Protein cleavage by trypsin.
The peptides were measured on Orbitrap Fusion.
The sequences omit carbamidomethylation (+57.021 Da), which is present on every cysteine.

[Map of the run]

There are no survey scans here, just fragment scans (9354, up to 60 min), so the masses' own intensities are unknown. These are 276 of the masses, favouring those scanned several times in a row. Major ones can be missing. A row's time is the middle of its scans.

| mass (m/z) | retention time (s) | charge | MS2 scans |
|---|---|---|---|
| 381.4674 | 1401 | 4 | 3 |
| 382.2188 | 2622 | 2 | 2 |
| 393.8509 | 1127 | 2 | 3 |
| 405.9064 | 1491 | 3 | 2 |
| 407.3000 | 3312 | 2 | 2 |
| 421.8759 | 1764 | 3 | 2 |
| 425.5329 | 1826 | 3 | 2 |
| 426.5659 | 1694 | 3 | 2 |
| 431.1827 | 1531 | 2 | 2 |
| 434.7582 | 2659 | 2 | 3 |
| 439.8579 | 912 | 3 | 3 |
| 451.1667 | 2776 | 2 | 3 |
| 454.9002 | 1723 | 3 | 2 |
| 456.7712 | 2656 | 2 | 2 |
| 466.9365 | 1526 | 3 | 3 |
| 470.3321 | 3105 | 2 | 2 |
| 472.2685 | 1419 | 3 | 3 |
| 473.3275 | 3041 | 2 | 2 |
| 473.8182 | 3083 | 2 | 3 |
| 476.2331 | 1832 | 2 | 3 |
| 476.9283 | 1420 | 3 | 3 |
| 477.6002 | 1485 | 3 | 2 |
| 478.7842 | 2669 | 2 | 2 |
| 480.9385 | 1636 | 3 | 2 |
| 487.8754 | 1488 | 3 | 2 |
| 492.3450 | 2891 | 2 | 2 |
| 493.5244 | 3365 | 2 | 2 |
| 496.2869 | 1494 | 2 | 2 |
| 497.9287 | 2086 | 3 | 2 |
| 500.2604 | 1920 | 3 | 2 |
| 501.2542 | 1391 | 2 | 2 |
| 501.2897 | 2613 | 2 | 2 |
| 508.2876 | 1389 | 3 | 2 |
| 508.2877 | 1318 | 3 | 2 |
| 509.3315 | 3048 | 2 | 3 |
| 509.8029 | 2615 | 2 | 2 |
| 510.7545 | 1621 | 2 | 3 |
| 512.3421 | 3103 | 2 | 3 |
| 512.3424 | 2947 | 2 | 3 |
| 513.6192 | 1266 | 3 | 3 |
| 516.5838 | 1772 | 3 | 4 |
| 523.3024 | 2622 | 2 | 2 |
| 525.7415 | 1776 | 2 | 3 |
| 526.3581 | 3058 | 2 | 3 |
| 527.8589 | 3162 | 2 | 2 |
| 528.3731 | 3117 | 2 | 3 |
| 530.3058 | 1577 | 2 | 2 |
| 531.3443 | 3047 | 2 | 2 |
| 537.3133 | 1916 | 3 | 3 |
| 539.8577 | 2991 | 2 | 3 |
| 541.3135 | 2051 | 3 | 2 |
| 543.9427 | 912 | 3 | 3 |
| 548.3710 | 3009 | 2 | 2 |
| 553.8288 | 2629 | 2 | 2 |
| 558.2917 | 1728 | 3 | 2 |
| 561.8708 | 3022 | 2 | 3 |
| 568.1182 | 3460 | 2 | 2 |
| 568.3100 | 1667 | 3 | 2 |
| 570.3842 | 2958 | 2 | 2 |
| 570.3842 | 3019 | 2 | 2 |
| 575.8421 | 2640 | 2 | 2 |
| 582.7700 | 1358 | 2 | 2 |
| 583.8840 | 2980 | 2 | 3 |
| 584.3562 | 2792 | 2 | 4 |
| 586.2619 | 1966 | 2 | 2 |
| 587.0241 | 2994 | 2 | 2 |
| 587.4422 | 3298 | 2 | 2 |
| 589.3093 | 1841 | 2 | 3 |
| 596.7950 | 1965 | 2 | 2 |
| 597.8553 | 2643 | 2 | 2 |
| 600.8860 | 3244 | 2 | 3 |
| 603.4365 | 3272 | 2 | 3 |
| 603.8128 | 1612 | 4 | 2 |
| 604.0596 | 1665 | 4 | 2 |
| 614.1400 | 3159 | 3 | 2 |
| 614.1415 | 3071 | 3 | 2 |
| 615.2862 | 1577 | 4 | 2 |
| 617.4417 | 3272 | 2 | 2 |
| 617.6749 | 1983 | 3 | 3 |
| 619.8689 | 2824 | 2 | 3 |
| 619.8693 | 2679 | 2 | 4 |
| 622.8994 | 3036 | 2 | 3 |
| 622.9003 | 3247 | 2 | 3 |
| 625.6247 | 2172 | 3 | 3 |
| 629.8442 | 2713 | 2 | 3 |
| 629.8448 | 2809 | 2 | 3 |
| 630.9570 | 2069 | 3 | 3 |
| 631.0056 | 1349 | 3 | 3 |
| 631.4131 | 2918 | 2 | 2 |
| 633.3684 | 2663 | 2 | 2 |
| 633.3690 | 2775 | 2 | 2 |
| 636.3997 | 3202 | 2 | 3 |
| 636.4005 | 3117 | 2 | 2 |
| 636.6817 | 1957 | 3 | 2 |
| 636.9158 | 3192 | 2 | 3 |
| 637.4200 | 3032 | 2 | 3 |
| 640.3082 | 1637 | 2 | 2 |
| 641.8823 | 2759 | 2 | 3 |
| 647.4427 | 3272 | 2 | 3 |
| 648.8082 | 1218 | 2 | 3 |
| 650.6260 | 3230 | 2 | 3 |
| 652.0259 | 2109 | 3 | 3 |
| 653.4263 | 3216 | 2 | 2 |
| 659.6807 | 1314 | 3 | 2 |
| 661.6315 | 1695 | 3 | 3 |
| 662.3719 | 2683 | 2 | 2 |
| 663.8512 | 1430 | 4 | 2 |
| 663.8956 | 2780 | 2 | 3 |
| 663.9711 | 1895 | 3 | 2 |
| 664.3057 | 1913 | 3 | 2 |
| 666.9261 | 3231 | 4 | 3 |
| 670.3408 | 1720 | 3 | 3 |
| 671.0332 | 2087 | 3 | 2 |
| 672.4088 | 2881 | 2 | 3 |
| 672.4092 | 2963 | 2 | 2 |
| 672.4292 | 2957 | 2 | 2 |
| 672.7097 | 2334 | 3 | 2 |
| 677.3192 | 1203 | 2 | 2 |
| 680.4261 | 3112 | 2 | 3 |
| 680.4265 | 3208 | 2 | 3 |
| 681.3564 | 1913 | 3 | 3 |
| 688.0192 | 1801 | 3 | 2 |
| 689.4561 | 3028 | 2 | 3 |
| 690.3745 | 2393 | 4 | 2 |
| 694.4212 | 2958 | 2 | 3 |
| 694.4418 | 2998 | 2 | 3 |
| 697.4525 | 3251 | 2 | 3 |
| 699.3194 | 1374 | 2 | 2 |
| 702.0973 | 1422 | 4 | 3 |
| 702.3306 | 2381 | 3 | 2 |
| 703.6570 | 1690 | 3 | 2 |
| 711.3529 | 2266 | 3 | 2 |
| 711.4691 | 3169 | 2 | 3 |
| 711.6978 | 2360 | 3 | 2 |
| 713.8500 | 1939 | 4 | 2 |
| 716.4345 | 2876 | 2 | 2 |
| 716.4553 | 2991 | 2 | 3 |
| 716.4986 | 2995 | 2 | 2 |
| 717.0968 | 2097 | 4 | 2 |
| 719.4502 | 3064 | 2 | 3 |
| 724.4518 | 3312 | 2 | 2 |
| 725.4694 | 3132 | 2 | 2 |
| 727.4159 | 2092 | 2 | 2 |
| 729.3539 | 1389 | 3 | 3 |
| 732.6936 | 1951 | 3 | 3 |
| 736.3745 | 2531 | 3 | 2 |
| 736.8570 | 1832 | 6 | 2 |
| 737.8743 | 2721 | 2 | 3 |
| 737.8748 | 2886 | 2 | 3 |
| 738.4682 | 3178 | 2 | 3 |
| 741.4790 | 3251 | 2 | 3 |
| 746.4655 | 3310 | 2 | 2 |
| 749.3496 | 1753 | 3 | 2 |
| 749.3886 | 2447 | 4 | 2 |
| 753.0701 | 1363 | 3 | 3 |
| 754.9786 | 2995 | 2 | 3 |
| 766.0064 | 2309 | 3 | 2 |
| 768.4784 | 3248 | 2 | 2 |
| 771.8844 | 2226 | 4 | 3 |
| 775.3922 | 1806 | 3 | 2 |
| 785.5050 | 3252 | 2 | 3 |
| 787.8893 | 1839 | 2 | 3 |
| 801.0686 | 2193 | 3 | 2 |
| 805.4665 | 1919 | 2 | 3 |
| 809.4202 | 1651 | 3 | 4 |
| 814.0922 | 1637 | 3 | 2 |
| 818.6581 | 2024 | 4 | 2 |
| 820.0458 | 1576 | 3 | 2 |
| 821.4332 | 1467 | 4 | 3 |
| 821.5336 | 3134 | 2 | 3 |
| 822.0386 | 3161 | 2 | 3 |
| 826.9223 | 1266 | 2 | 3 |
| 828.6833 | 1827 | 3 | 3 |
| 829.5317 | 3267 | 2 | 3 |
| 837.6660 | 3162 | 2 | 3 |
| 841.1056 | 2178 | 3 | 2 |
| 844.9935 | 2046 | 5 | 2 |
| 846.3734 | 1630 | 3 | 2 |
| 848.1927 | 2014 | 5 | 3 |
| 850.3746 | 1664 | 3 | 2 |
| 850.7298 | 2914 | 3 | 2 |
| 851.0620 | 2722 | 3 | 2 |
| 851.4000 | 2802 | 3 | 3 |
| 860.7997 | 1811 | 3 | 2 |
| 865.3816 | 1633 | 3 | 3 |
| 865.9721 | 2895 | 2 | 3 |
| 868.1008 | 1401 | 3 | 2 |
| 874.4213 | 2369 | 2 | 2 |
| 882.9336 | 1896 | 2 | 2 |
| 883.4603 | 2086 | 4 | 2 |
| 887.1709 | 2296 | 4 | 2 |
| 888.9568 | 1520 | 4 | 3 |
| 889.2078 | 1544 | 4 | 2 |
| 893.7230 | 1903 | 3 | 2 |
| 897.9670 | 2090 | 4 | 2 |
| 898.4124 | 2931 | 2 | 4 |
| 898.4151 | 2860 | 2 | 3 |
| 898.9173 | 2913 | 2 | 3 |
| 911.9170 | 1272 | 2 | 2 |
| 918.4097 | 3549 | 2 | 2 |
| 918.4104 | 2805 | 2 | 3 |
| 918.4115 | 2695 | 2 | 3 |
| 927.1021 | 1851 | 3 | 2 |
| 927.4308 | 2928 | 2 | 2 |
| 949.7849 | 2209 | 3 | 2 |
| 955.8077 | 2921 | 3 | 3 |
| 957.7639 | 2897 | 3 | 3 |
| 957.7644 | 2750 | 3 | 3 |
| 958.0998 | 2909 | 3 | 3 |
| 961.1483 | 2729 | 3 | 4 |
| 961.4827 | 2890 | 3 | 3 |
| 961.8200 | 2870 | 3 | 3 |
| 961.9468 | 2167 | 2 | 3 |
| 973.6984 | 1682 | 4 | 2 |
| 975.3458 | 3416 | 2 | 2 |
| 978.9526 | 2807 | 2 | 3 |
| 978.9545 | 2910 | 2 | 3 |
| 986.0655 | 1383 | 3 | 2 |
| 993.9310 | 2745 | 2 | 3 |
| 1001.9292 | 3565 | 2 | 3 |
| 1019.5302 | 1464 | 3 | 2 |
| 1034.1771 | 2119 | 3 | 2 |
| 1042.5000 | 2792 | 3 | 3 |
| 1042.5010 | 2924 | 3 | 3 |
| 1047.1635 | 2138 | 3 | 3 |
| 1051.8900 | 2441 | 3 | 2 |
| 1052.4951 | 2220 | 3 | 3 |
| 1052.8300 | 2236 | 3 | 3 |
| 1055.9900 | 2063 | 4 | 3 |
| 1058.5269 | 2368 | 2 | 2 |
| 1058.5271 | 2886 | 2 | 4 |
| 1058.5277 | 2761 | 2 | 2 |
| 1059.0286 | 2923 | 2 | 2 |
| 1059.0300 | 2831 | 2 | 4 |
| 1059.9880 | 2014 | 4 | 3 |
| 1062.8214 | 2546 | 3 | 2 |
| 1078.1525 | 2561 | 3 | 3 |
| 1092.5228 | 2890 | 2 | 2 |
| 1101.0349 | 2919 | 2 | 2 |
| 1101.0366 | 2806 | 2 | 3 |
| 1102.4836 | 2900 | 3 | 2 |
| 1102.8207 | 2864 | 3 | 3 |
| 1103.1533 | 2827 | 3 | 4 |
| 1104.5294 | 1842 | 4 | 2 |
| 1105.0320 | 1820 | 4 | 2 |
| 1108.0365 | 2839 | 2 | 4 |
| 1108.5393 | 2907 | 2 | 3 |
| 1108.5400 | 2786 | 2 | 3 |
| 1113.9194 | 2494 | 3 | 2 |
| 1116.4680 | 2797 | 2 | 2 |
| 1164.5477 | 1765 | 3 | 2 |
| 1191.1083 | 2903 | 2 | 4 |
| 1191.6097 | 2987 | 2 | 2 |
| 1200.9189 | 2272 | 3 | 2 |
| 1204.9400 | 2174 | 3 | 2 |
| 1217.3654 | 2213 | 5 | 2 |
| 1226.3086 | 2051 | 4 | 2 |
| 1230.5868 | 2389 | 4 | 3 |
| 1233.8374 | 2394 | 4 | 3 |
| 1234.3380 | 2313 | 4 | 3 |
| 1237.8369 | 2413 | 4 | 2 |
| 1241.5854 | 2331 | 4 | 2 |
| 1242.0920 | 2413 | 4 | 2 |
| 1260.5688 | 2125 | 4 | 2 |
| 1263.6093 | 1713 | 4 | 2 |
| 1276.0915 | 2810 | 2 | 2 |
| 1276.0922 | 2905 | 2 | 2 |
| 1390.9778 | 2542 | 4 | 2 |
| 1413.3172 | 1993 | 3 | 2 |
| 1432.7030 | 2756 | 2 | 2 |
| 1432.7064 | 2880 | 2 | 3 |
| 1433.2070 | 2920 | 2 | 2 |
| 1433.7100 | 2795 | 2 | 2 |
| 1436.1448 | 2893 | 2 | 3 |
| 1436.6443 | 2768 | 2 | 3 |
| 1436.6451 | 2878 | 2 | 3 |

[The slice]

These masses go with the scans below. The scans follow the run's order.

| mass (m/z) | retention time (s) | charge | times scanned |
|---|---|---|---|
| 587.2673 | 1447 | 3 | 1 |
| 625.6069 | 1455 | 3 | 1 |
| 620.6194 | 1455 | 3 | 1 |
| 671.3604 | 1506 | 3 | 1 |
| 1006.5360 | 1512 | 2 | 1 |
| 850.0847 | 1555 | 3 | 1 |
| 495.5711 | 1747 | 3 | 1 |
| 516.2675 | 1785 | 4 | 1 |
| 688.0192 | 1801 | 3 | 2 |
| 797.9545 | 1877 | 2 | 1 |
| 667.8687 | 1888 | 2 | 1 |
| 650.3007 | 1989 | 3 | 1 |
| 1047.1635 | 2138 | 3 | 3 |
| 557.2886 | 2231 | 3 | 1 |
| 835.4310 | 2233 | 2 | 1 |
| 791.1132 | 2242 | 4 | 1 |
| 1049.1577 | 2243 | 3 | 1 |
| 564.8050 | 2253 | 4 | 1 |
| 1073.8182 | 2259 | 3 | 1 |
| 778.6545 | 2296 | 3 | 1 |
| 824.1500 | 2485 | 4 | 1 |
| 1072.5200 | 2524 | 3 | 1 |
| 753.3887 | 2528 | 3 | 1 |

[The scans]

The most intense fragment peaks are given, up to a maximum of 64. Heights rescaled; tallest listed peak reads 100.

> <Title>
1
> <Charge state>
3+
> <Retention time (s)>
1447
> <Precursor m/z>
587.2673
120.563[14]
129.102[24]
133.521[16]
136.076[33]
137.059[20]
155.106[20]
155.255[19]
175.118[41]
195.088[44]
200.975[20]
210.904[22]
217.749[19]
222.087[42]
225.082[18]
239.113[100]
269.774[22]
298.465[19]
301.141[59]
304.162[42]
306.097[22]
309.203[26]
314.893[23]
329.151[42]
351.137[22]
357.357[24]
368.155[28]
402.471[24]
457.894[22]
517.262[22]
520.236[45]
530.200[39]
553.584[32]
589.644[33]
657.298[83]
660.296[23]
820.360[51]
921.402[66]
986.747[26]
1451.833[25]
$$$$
Leading candidate: THEETIQTYHSEER
Confidence in the match: 99%
What each peak is: b(2) (239.113), y(5) (657.298), y(7) (921.402), y(6) (820.360), y(4) (520.236), y(2) (304.162), y(5)^2+ (329.151), y(1) (175.118), Y immonium (136.076), y(13)^3+ (553.584), b(3) (368.155)

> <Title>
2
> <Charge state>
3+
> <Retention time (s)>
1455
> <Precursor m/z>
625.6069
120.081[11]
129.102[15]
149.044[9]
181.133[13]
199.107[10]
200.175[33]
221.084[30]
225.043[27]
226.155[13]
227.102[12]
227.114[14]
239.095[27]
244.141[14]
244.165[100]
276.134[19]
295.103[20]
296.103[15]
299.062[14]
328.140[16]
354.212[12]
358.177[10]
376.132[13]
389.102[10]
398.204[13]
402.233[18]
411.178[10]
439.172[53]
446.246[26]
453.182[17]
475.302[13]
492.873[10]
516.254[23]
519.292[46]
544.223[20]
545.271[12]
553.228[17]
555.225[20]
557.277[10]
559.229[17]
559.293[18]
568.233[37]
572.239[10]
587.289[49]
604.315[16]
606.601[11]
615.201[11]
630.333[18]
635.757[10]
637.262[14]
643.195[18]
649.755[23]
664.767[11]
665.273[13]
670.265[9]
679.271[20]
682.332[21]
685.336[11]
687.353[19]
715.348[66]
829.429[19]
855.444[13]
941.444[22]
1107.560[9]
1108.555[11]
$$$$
Leading candidate: SRGAGSAQPEPQHFQPK plus an iron(III) ion in place of three protons (+52.911 Da), site not determined
Confidence in the match: 40%
What each peak is: y(2) (244.165), b(8) (715.348), b(7) (587.289), y(4) (519.292), b(6) (516.254), a(8) (687.353), a(7) (559.293), y(1)-18 (129.102), b(2)-17 (227.114), b(2) (244.141), y(2)-18 (226.155), y(3)-18 (354.212), F immonium (120.081), b(8)^2+ (358.177), y(10)-18^2+ (635.757)

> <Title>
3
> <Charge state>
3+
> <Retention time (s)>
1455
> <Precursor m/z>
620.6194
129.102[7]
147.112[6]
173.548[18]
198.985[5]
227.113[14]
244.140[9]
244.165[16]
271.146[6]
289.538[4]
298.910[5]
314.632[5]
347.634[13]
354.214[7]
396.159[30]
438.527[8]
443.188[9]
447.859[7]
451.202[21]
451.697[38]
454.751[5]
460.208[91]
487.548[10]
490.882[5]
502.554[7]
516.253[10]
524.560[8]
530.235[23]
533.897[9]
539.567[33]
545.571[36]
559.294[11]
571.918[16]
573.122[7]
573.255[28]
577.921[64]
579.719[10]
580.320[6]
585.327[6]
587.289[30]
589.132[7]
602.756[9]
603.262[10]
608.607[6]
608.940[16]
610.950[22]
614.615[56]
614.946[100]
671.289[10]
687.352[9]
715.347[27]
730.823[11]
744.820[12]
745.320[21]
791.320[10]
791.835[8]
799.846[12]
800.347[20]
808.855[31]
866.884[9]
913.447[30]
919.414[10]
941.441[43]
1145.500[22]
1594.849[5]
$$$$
Leading candidate: no peptide assigned

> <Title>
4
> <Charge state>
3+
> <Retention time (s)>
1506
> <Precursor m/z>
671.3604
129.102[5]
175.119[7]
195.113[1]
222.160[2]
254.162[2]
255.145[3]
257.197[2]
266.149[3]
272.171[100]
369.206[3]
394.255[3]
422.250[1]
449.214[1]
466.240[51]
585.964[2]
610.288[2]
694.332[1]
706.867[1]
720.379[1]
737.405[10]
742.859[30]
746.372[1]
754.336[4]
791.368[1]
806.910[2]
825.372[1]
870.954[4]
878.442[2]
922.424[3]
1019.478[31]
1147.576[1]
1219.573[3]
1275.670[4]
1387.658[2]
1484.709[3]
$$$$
Leading candidate: KKPPAPAGNGELDPPRDPR
Confidence in the match: 60%
What each peak is: y(2) (272.171), DPPR internal (466.240), y(6) (737.405), y(1) (175.119), b(2)^2+ (129.102), b(13) (1275.670), b(17)^2+ (870.954), y(6)^2+ (369.206), PPA internal (266.149), y(2)-17 (255.145), b(2) (257.197), y(17)^2+ (878.442), y(17)^3+ (585.964), y(2)-18 (254.162), PP internal (195.113), y(6)-17 (720.379)

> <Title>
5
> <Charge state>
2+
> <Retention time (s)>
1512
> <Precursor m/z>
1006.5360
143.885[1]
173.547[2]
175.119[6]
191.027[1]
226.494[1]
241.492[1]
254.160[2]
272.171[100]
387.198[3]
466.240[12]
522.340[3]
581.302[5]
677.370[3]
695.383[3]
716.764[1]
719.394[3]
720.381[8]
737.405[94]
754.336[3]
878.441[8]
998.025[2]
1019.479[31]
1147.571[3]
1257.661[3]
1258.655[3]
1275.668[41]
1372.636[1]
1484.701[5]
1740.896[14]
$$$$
Leading candidate: KKPPAPAGNGELDPPRDPR
Confidence in the match: 90%
What each peak is: y(2) (272.171), y(6) (737.405), b(13) (1275.668), b(17) (1740.896), DPPR internal (466.240), y(17)^2+ (878.441), y(6)-17 (720.381), y(1) (175.119), y(6)-18 (719.394), b(5) (522.340), y(3) (387.198), b(13)-18 isotope (1258.655), b(13)-18 (1257.661), precursor-17^2+ (998.025), y(2)-18 (254.160)

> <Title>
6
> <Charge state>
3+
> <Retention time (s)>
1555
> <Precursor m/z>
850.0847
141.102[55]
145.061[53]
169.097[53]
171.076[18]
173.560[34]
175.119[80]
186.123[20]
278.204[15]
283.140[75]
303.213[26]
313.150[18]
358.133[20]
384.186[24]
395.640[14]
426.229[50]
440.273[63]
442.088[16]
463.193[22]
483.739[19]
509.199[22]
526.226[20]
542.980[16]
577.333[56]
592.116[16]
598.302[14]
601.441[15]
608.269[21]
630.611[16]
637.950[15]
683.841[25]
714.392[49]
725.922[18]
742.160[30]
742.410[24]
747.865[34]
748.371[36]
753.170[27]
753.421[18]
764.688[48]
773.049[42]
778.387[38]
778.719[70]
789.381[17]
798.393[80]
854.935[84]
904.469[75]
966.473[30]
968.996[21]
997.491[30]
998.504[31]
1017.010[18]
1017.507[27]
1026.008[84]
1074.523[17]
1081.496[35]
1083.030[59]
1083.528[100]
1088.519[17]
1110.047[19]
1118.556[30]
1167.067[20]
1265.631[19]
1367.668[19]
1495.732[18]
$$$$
Leading candidate: unassigned

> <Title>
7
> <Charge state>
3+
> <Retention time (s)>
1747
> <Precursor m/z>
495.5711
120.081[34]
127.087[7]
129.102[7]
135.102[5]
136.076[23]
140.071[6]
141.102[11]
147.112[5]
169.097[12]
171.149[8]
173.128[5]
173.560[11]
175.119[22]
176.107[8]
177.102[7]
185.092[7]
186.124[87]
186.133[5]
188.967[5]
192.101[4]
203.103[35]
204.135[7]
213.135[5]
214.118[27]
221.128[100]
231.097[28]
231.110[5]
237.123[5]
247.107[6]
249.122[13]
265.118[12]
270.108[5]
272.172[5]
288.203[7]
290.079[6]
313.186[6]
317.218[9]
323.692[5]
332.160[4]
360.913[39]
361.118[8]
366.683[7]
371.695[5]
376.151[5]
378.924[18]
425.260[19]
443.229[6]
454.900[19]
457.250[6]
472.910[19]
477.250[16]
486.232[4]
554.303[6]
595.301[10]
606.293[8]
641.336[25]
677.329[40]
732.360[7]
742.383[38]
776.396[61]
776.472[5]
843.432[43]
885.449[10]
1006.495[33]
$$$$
Leading candidate: TFTEYTTSEHIR
Confidence in the match: 99%
What each peak is: a(2) (221.128), y(7) (843.432), y(6) (742.383), F immonium (120.081), y(8) (1006.495), y(5) (641.336), Y immonium (136.076), y(1) (175.119), y(3) (425.260), b(2) (249.122), y(2) (288.203), y(4) (554.303), y(6)^2+ (371.695), b(2)-18 (231.110), y(3)^2+ (213.135), b(3)-18 (332.160)

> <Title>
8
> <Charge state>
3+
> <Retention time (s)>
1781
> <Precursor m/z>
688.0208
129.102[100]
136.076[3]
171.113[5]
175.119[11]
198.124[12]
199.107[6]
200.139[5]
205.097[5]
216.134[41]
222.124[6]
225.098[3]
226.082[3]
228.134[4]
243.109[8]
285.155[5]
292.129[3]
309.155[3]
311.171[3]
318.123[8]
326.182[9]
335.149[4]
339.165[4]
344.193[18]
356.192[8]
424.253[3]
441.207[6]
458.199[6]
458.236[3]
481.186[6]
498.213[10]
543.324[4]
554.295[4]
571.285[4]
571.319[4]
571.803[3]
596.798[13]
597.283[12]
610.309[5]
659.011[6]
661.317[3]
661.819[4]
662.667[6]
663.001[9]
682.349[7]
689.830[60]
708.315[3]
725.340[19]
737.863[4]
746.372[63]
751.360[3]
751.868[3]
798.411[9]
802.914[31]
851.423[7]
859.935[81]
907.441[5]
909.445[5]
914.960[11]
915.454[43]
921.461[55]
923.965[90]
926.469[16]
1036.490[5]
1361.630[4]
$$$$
Leading candidate: SKQNLIGERDPVQVYCR
Confidence in the match: 99%
What each peak is: y(15)^2+ (923.965), y(14)^2+ (859.935), y(12)^2+ (746.372), y(11)^2+ (689.830), y(7) (921.461), y(15)-17^2+ (915.454), b(2) (216.134), y(13)^2+ (802.914), y(5) (725.340), b(3) (344.193), y(9)^2+ (596.798), b(2)-18 (198.124), y(4) (597.283), y(1) (175.119), y(15)-18^2+ (914.960), y(3) (498.213), b(3)-18 (326.182), QNL internal (356.192), QN internal (243.109), y(2)-17 (318.123), precursor-17^3+ (682.349), y(14)-17^2+ (851.423), GERD internal (458.199), b(4)-17 (441.207), y(16)^3+ (659.011), y(3)-17 (481.186), b(2)-17 (199.107), NL-28 internal (200.139), y(8) (1036.490), IG internal (171.113), y(11)-17 (1361.630), y(2) (335.149), NL internal (228.134), b(5)-17 (554.295), y(12)-17^2+ (737.863), a(5) (543.324), y(10)^2+ isotope (661.819), b(5) (571.319), PVQV internal (424.253), b(4) (458.236), Y immonium (136.076), y(10)^2+ (661.317), y(5)-17 (708.315)

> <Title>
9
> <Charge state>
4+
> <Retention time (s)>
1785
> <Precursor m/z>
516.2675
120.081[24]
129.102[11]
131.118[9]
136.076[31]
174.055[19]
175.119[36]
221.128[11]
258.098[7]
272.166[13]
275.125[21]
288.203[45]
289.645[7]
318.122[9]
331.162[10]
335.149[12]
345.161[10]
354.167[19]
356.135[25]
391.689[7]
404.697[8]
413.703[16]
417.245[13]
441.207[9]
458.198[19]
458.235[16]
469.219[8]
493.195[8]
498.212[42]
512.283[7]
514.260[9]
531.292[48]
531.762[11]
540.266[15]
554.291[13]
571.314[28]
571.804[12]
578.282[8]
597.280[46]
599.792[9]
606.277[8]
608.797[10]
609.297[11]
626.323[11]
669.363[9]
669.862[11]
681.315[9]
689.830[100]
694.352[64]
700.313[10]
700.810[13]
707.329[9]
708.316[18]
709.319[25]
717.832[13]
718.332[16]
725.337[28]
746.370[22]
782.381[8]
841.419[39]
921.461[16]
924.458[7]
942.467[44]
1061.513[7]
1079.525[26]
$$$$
Same neutral mass as scan 8, at another charge and at about the same time. Shared peaks include scan 8's y(1), y(2), y(3), y(4), y(5), y(7), y(11)^2+ and y(12)^2+.
Leading candidate: SKQNLIGERDPVQVYCR
Confidence in the match: 99%
What each peak is: y(11)^2+ (689.830), y(4) (597.280), y(3) (498.212), y(1) (175.119), Y immonium (136.076), b(5) (571.314), y(5) (725.337), y(12)^2+ (746.370), GERD internal (458.198), y(5)-17 (708.316), b(4) (458.235), y(7) (921.461), b(5)-17 (554.291), y(2) (335.149), b(12)^2+ isotope (669.862), y(11)-17^2+ (681.315), b(12)^2+ (669.363), y(2)-17 (318.122)

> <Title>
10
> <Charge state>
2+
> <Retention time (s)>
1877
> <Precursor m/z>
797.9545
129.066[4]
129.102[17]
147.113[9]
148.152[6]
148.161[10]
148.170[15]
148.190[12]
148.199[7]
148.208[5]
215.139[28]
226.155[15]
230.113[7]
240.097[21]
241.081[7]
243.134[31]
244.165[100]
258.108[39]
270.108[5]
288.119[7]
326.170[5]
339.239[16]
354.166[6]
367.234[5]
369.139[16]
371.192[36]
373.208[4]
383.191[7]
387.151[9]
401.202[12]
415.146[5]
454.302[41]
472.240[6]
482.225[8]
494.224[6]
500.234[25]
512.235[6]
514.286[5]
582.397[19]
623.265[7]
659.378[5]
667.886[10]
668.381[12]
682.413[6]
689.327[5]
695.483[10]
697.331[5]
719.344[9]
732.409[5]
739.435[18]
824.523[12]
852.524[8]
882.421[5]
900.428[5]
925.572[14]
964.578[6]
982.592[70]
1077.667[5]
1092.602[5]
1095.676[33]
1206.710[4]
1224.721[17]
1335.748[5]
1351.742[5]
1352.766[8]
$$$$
Leading candidate: IEQELGTEIKPIPK
Confidence in the match: 99%
What each peak is: y(2) (244.165), y(9) (982.592), y(4) (454.302), EQ internal (258.108), b(3) (371.192), y(10) (1095.676), b(2) (243.134), a(2) (215.139), b(4) (500.234), EQ-18 internal (240.097), y(5) (582.397), y(11) (1224.721), y(1)-18 (129.102), y(3)-18 (339.239), EQE-18 internal (369.139), y(2)-18 (226.155), y(8) (925.572), ELGT internal (401.202), y(12)-17^2+ (668.381), y(7) (824.523), y(12)-18^2+ (667.886), y(6) (695.483), EQE internal (387.151), y(1) (147.113), y(12) (1352.766), b(4)-18 (482.225), EQ-28 internal (230.113), GTE internal (288.119), y(9)-18 (964.578), a(4) (472.240), b(3)-17 (354.166), b(8)-18 (882.421), b(8) (900.428), y(12)-17 (1335.748), y(13)-18^2+ (732.409), b(12) (1351.742), y(10)-18 (1077.667), GTE-18 internal (270.108), y(11)-18 (1206.710)

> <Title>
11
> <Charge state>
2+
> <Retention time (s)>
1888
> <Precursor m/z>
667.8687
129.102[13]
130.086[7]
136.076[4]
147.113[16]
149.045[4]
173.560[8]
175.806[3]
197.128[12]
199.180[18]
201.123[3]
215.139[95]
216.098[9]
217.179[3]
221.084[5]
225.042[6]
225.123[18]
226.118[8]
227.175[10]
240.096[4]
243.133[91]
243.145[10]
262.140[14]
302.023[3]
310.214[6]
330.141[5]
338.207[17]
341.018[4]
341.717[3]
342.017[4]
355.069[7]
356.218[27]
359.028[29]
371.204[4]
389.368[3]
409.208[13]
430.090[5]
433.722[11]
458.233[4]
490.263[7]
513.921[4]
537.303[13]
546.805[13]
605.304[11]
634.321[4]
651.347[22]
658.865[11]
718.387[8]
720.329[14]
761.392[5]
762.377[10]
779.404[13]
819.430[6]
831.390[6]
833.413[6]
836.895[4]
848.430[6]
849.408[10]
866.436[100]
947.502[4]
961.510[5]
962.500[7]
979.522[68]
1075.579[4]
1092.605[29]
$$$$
Leading candidate: ELLLSQNKFDK
Confidence in the match: 99%
What each peak is: y(7) (866.436), a(2) (215.139), b(2) (243.133), y(8) (979.522), y(9) (1092.605), b(3) (356.218), y(5) (651.347), b(2)-18 (225.123), LL-28 internal (199.180), b(3)-18 (338.207), y(1) (147.113), y(2) (262.140), y(6) (779.404), y(4) (537.303), y(9)^2+ (546.805), y(1)-18 (129.102), y(3) (409.208), precursor-18^2+ (658.865), y(7)^2+ (433.722), NK internal (243.145), y(7)-17 (849.408), LL internal (227.175), y(6)-17 (762.377), SQ internal (216.098), y(8)-17 (962.500), y(1)-17 (130.086), y(8)^2+ (490.263), y(7)-18 (848.430), SQN internal (330.141), y(8)-18 (961.510), y(6)-18 (761.392), SQNK internal (458.233), y(9)-17 (1075.579), y(5)-17 (634.321), QNK internal (371.204), LS internal (201.123)

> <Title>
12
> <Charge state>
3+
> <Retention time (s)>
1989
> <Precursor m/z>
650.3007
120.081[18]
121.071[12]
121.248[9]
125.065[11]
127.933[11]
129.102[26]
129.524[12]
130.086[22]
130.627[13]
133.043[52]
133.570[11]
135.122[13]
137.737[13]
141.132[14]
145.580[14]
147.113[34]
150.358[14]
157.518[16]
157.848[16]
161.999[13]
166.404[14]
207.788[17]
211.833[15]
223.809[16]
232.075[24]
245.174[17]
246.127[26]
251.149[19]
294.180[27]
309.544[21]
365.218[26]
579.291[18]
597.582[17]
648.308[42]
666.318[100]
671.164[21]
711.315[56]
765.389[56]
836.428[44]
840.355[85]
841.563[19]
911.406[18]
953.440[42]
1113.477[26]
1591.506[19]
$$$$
Leading candidate: unidentified

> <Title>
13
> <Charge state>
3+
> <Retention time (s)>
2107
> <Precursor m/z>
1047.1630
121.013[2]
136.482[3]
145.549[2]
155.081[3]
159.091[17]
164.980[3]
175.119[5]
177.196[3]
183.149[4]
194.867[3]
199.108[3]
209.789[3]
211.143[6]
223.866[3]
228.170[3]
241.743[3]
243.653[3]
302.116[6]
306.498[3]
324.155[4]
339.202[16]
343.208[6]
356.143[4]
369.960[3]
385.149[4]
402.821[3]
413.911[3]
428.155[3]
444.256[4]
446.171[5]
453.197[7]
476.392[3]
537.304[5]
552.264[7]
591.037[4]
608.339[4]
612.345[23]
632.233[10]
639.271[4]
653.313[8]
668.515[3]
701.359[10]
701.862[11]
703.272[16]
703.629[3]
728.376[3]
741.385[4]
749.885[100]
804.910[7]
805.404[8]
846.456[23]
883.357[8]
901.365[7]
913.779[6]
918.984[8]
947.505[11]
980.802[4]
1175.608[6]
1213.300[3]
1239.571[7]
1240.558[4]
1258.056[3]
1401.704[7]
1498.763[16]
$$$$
Leading candidate: ESWPGM(ox)GSGEAPTPLQPPEEVTPHPATPAR
Confidence in the match: 90%
What each peak is: y(14)^2+ (749.885), y(6) (612.345), y(8) (846.456), W immonium (159.091), y(14) (1498.763), PLQ internal (339.202), y(13)^2+ isotope (701.862), y(9) (947.505), y(13)^2+ (701.359), y(15)-17^2+ (805.404), PPEEVT internal (653.313), y(17)^2+ (918.984), PPEE internal (453.197), y(15)-18^2+ (804.910), y(13) (1401.704), PPEEV internal (552.264), PL internal (211.143), PGM(ox) internal (302.116), y(11) (1175.608), y(3) (343.208), PGM(ox)GS internal (446.171), PTPLQ internal (537.304), y(1) (175.119), PL-28 internal (183.149), PPE internal (324.155), y(4) (444.256), PEE internal (356.143), b(3)-18 (385.149), PT internal (199.108), PG internal (155.081)

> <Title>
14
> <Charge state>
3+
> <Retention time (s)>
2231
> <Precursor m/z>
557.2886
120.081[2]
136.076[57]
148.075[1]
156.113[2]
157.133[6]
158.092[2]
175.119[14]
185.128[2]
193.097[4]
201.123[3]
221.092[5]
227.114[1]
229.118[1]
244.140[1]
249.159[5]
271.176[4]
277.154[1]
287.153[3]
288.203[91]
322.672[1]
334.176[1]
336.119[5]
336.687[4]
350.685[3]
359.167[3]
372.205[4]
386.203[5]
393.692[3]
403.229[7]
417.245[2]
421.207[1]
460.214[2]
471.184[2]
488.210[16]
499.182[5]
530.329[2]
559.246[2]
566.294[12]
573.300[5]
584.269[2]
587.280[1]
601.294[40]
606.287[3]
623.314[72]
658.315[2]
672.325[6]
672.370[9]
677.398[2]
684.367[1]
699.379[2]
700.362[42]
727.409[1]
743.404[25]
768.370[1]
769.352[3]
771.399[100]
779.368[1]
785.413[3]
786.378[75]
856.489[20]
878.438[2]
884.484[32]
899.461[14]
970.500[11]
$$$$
Leading candidate: SRDELVAIYGYDIR
Confidence in the match: 99%
What each peak is: b(7) (771.399), y(2) (288.203), y(6) (786.378), y(5) (623.314), Y immonium (136.076), b(6) (700.362), b(5) (601.294), b(8) (884.484), a(7) (743.404), a(8) (856.489), b(4) (488.210), y(7) (899.461), y(1) (175.119), y(4) (566.294), y(8) (970.500), a(6) (672.370), y(3) (403.229), AI-28 internal (157.133), YG internal (221.092), IY-28 internal (249.159), b(7)^2+ (386.203), YGYD internal (499.182), GYD internal (336.119), a(5) (573.300), y(2)-17 (271.176), YG-28 internal (193.097), b(6)^2+ (350.685), b(3) (359.167), y(6)^2+ (393.692), y(6)-17 (769.352), DI-28 internal (201.123), y(5)-17 (606.287), b(5)-17 (584.269), y(1)-17 (158.092), AI internal (185.128), a(4) (460.214), b(4)-17 (471.184), IY internal (277.154), DI internal (229.118), y(6)-18 (768.370), b(2) (244.140), b(2)-17 (227.114), IYG internal (334.176)

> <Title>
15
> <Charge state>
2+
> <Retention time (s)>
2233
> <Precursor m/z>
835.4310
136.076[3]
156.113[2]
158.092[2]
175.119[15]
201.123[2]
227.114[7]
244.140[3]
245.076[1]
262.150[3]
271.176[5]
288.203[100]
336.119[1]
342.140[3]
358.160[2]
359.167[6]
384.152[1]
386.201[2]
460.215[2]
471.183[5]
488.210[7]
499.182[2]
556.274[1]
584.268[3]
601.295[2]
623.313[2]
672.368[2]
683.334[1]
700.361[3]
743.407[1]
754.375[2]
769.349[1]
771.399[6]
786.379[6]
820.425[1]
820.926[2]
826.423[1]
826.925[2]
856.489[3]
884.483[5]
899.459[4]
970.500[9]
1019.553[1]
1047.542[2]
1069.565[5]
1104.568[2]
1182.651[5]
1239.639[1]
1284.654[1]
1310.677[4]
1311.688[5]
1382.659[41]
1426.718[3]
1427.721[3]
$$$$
The same neutral mass as scan 14, in a different charge state and at about the same time. Recurring here: scan 14's b(7)^2+, b(8), y(1), y(2), y(5), y(6), y(7) and y(8).
Leading candidate: SRDELVAIYGYDIR
Confidence in the match: 99%
What each peak is: y(2) (288.203), b(12) (1382.659), y(1) (175.119), y(8) (970.500), b(4) (488.210), b(2)-17 (227.114), b(3) (359.167), y(6) (786.379), b(7) (771.399), b(4)-17 (471.183), y(2)-17 (271.176), b(8) (884.483), y(9) (1069.565), y(10) (1182.651), y(11) (1311.688), y(7) (899.459), b(5)-17 (584.268), Y immonium (136.076), b(2) (244.140), b(3)-17 (342.140), b(6) (700.361), a(8) (856.489), y(12) isotope (1427.721), y(12) (1426.718), b(10) (1104.568), y(5) (623.313), YGYD internal (499.182), b(7)^2+ (386.201), b(5) (601.295), b(9) (1047.542), b(7)-17 (754.375), y(1)-17 (158.092), a(6) (672.368), precursor-18^2+ isotope (826.925), DEL internal (358.160), a(4) (460.215), b(6)-17 (683.334), DE internal (245.076), a(9) (1019.553), GYD internal (336.119), YGY internal (384.152), a(7) (743.407), y(6)-17 (769.349), precursor-18^2+ (826.423)

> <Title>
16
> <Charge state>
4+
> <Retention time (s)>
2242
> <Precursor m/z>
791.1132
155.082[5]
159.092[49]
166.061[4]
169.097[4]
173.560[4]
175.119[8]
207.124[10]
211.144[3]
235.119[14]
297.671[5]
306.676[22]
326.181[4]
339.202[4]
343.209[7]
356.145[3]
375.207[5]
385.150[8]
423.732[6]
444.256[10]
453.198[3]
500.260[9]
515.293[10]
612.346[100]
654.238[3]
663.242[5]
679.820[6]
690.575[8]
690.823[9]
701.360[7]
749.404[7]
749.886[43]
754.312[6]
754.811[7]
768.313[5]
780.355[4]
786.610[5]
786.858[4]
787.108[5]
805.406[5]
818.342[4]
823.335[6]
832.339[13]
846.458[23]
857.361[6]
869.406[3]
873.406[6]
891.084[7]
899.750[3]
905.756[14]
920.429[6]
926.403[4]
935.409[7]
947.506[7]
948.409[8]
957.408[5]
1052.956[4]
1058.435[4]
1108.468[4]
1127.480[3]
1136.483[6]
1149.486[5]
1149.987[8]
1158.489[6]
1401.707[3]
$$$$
Leading candidate: ESWPGMGSGEAPTPLQPPEEVTPHPATPAR + a calcium ion in place of two protons (+37.947 Da) (site open)
Confidence in the match: 40%
What each peak is: y(6) (612.346), W immonium (159.092), y(14)^2+ (749.886), y(8) (846.458), y(6)^2+ (306.676), PH internal (235.119), y(4) (444.256), y(5) (515.293), PH-28 internal (207.124), y(14)^3+ (500.260), y(27)^4+ isotope (690.823), b(3)-18 (385.150), y(1) (175.119), y(27)^4+ (690.575), y(13)^2+ (701.360), y(7) (749.404), y(3) (343.209), y(9) (947.506), y(8)^2+ (423.732), y(27)^3+ (920.429), y(6)-18^2+ (297.671), precursor-17^4+ isotope (787.108), precursor-18^4+ (786.610), PG internal (155.082), y(7)^2+ (375.207), y(15)-17^2+ (805.406), precursor-17^4+ (786.858), PLQ internal (339.202), AP internal (169.097), y(3)-17 (326.181), PPEE internal (453.198), PL internal (211.144), PEE internal (356.145), y(13) (1401.707)

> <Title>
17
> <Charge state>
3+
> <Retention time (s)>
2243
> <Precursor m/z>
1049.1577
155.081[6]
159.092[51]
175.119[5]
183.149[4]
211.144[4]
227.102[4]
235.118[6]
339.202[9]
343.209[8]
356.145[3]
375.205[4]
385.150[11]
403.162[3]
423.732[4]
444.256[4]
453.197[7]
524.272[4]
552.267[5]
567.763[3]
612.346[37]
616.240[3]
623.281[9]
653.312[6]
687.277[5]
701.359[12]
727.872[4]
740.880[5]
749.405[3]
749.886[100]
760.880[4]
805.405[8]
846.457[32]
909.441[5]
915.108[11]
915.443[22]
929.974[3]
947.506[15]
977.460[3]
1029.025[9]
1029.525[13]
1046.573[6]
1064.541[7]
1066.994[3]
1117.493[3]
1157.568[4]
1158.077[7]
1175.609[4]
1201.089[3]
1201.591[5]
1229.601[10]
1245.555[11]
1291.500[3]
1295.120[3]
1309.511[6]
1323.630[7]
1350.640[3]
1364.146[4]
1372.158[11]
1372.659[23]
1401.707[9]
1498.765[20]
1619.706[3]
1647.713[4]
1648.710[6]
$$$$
Leading candidate: unassigned

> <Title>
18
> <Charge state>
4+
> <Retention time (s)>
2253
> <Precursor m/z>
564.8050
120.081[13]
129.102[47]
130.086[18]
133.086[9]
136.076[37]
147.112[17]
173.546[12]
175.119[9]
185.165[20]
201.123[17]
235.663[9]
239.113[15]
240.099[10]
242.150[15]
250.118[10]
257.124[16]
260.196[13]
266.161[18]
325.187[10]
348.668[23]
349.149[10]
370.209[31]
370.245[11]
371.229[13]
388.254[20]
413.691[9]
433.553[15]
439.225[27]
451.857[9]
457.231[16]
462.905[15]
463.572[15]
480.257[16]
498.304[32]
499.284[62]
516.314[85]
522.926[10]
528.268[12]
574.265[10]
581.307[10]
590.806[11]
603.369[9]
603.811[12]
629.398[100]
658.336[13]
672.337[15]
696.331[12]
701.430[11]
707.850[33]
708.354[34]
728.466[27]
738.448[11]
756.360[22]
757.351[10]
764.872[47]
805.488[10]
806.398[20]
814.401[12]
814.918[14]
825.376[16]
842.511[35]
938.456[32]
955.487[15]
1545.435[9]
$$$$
Leading candidate: HKDVTDELKNYANVIQQLK
Confidence in the match: 99%
What each peak is: y(5) (629.398), y(4) (516.314), y(4)-17 (499.284), y(1)-18 (129.102), b(13)^2+ (764.872), Y immonium (136.076), y(7) (842.511), b(12)^2+ isotope (708.354), b(12)^2+ (707.850), y(4)-18 (498.304), b(8) (938.456), IQQ internal (370.209), y(6) (728.466), b(6)^2+ (348.668), b(13)-17^2+ (756.360), y(3) (388.254), y(1)-17 (130.086), b(2) (266.161), y(1) (147.112), VT internal (201.123), b(7) (825.376), b(4) (480.257), QQ internal (257.124), b(11)^2+ (672.337), IQ internal (242.150), y(3)-17 (371.229), y(2) (260.196), b(6) (696.331), b(14)^2+ (814.401), y(3)-18 (370.245), b(10)^2+ (590.806), b(5) (581.307), NYA internal (349.149)

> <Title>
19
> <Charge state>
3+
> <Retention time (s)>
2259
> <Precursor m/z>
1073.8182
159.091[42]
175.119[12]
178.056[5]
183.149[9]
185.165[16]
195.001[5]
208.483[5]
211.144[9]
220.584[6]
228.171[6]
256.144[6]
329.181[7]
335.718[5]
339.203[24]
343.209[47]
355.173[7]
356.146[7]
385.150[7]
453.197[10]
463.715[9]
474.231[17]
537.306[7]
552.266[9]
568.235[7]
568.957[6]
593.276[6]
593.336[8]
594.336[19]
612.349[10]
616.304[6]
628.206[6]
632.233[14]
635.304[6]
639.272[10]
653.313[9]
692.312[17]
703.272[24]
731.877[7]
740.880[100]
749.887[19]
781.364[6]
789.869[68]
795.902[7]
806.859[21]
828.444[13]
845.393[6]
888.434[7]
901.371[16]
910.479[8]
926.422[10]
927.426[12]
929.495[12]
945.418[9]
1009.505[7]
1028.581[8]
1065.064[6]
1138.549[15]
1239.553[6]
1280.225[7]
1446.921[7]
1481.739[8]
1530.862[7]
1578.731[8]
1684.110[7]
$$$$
Against scan 13, the neutral mass is about 79.97 Da heavier. Recurring here: scan 13's y(1) and y(3). Moved by the same mass, divided by the ion's charge: scan 13's y(6) to 692.312, y(8) to 926.422, y(14) to 1578.731, y(14)^2+ to 789.869.
Leading candidate: ESWPGM(ox)GSGEAPTPLQPPEEVTPHPAT(ph)PAR
Confidence in the match: 65%
Other possibilities: ESWP(ox)GMGSGEAPTPLQPPEEVTPHPAT(ph)PAR, probability 20%
What each peak is for the first candidate: y(14)-98^2+ (740.880), y(14)^2+ (789.869), y(3) (343.209), W immonium (159.091), PLQ internal (339.203), y(6)-98 (594.336), y(6) (692.312), y(8)-98 (828.444), y(9)-98 (929.495), y(1) (175.119), y(8) isotope (927.426), y(8) (926.422), PPEE internal (453.197), PL internal (211.144), PPEEV internal (552.266), PL-28 internal (183.149), PPEEVT internal (653.313), y(8)^2+ (463.715), y(14) (1578.731), PTPLQ internal (537.306), PEE internal (356.146), b(3)-18 (385.150), y(14)-17^2+ (781.364), y(15)-17^2+ (845.393)

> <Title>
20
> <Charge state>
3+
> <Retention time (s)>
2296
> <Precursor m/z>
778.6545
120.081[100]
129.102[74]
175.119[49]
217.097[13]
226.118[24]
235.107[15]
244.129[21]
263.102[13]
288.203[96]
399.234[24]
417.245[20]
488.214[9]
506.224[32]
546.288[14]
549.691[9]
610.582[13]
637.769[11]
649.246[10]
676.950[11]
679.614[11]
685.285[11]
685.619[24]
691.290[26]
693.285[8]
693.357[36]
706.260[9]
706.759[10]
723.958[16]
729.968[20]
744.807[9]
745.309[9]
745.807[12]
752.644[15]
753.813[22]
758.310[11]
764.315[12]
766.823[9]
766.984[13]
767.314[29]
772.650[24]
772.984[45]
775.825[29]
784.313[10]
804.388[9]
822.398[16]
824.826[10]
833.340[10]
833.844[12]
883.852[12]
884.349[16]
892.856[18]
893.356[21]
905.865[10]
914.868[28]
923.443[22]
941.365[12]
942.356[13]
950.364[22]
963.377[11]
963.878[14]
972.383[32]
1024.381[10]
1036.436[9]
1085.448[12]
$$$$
Leading candidate: FDKDYDFEQANTEFEELR and a calcium ion in place of two protons (+37.947 Da), position not fixed by the fragments
Confidence in the match: 90%
What each peak is: F immonium (120.081), y(2) (288.203), y(1) (175.119), precursor-17^3+ (772.984), y(5) (693.357), y(15)^2+ (972.383), b(4) (506.224), y(12)^2+ (775.825), y(12)-17^2+ (767.314), y(14)^2+ (914.868), y(16)^3+ (691.290), y(3)-18 (399.234), precursor-18^3+ (772.650), y(7) (923.443), DK internal (244.129), y(3) (417.245), y(6) (822.398), a(2) (235.107), y(15)-17^2+ (963.878), y(4) (546.288), b(2) (263.102), y(13)^2+ isotope (833.844), y(15)-18^2+ (963.377), b(6) (784.313), y(14)-18^2+ (905.865), y(13)-17^2+ (824.826), y(13)^2+ (833.340), b(11)^2+ isotope (706.759), y(12)-18^2+ (766.823), y(16)^2+ (1036.436), b(11)^2+ (706.260), b(8)^2+ (549.691), y(6)-18 (804.388), b(4)-18 (488.214), y(11)-18^2+ (693.285)

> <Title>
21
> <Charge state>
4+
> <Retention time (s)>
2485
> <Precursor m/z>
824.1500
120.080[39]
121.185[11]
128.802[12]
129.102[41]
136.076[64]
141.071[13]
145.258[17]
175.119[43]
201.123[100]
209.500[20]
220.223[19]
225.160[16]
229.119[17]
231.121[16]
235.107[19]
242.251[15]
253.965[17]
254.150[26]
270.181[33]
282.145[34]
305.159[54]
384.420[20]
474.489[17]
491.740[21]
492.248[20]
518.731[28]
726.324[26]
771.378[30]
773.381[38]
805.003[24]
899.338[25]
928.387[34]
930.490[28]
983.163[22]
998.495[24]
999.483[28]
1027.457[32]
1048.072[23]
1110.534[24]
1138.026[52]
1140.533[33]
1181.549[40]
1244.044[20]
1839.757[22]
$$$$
Leading candidate: VGLIQFCISPPKTDMDHNVIVSDYAAMDR isolated at M+1
Confidence in the match: 90%
What each peak is: Y immonium (136.076), y(20)^2+ (1138.026), y(1) (175.119), a(2) (129.102), y(21)^2+ (1181.549), F immonium (120.080), y(8) (928.387), SPP internal (282.145), y(10) (1140.533), b(3) (270.181), y(9) (1027.457), y(6) (726.324)

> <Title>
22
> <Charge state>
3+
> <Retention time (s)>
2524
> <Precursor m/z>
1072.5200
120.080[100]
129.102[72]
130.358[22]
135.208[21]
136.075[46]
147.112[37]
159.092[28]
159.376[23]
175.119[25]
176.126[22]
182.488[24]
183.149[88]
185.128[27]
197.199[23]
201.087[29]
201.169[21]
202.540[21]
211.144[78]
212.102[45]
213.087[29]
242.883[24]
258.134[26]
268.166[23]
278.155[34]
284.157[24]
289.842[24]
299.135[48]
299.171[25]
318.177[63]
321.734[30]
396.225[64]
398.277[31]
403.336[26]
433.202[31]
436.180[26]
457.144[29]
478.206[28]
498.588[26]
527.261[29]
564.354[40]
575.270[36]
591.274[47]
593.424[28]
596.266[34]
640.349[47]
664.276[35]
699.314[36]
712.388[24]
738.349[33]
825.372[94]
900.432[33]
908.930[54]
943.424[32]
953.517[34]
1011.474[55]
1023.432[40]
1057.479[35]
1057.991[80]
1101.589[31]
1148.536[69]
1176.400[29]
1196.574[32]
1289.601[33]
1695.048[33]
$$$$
Leading candidate: LPLGQMLAEFPNSPNGGGWVHSVSFSADGNK isolated at M+2
Confidence in the match: 75%
Other possibilities: LPLGQMLAEFPNSPN(deam)GGGWVHSVSFSADGNK isolated at M+1, probability 15%
What each peak is for the first candidate: F immonium (120.080), y(8) (825.372), a(2) (183.149), b(2) (211.144), y(1)-18 (129.102), y(11) (1148.536), PLGQ internal (396.225), y(3) (318.177), y(10) (1011.474), PNS internal (299.135), b(6) (640.349), y(6) (591.274), y(1) (147.112), y(21)^2+ (1057.479), b(9) (953.517), y(7) (738.349), y(19)-17^2+ (943.424), y(4) (433.202), PLGQM internal (527.261), W immonium (159.092), LGQ internal (299.171), PLG internal (268.166)

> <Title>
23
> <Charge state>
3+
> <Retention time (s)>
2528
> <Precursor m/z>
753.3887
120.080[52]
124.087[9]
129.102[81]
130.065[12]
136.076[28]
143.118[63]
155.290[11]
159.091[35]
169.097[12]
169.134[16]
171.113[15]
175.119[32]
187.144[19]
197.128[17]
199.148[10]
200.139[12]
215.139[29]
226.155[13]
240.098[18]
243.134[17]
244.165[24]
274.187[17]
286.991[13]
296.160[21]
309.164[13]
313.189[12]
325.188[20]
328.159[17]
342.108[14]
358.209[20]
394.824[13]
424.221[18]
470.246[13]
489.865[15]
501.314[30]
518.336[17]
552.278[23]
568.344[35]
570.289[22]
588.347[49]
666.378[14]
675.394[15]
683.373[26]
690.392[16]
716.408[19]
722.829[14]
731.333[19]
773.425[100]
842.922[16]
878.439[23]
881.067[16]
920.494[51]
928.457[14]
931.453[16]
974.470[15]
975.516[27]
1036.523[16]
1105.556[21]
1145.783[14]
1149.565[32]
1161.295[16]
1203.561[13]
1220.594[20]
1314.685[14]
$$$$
Leading candidate: ELAQQIQQVANDFGQSVQVR
Confidence in the match: 99%
What each peak is: y(7) (773.425), F immonium (120.080), y(8) (920.494), y(5) (588.347), y(1) (175.119), y(10) (1149.565), y(4) (501.314), a(2) (215.139), b(6) (683.373), b(5)-18 (552.278), b(5) (570.289), b(3)-18 (296.160), y(11) (1220.594), y(6) (716.408), b(4)-18 (424.221), AQQ internal (328.159), b(2) (243.134), y(2) (274.187), LAQ internal (313.189)

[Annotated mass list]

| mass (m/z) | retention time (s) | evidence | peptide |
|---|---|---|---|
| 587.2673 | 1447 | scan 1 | THEETIQTYHSEER |
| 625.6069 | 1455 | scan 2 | SRGAGSAQPEPQHFQPK + an iron(III) ion in place of three protons (+52.911 Da) (site open) (only a guess) |
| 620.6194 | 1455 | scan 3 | unknown |
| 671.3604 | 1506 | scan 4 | KKPPAPAGNGELDPPRDPR (uncertain) |
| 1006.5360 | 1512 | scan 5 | KKPPAPAGNGELDPPRDPR |
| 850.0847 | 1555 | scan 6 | unknown |
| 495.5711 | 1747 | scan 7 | TFTEYTTSEHIR |
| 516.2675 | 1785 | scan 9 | SKQNLIGERDPVQVYCR |
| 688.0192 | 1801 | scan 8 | SKQNLIGERDPVQVYCR |
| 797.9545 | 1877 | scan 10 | IEQELGTEIKPIPK |
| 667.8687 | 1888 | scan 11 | ELLLSQNKFDK |
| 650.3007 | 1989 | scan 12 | unknown |
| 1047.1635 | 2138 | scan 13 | ESWPGM(ox)GSGEAPTPLQPPEEVTPHPATPAR |
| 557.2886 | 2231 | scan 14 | SRDELVAIYGYDIR |
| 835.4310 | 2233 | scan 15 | SRDELVAIYGYDIR |
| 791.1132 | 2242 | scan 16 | ESWPGMGSGEAPTPLQPPEEVTPHPATPAR, carrying a calcium ion in place of two protons (+37.947 Da) at an undetermined site (only a guess) |
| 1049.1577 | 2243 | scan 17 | unknown |
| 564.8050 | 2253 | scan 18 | HKDVTDELKNYANVIQQLK |
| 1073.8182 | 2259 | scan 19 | ESWPGM(ox)GSGEAPTPLQPPEEVTPHPAT(ph)PAR (site uncertain) |
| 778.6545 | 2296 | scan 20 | FDKDYDFEQANTEFEELR with a calcium ion in place of two protons (+37.947 Da) (unlocalised) |
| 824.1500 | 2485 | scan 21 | VGLIQFCISPPKTDMDHNVIVSDYAAMDR isolated at M+1 |
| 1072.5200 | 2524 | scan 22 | LPLGQMLAEFPNSPNGGGWVHSVSFSADGNK isolated at M+2 (uncertain) |
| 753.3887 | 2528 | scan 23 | ELAQQIQQVANDFGQSVQVR |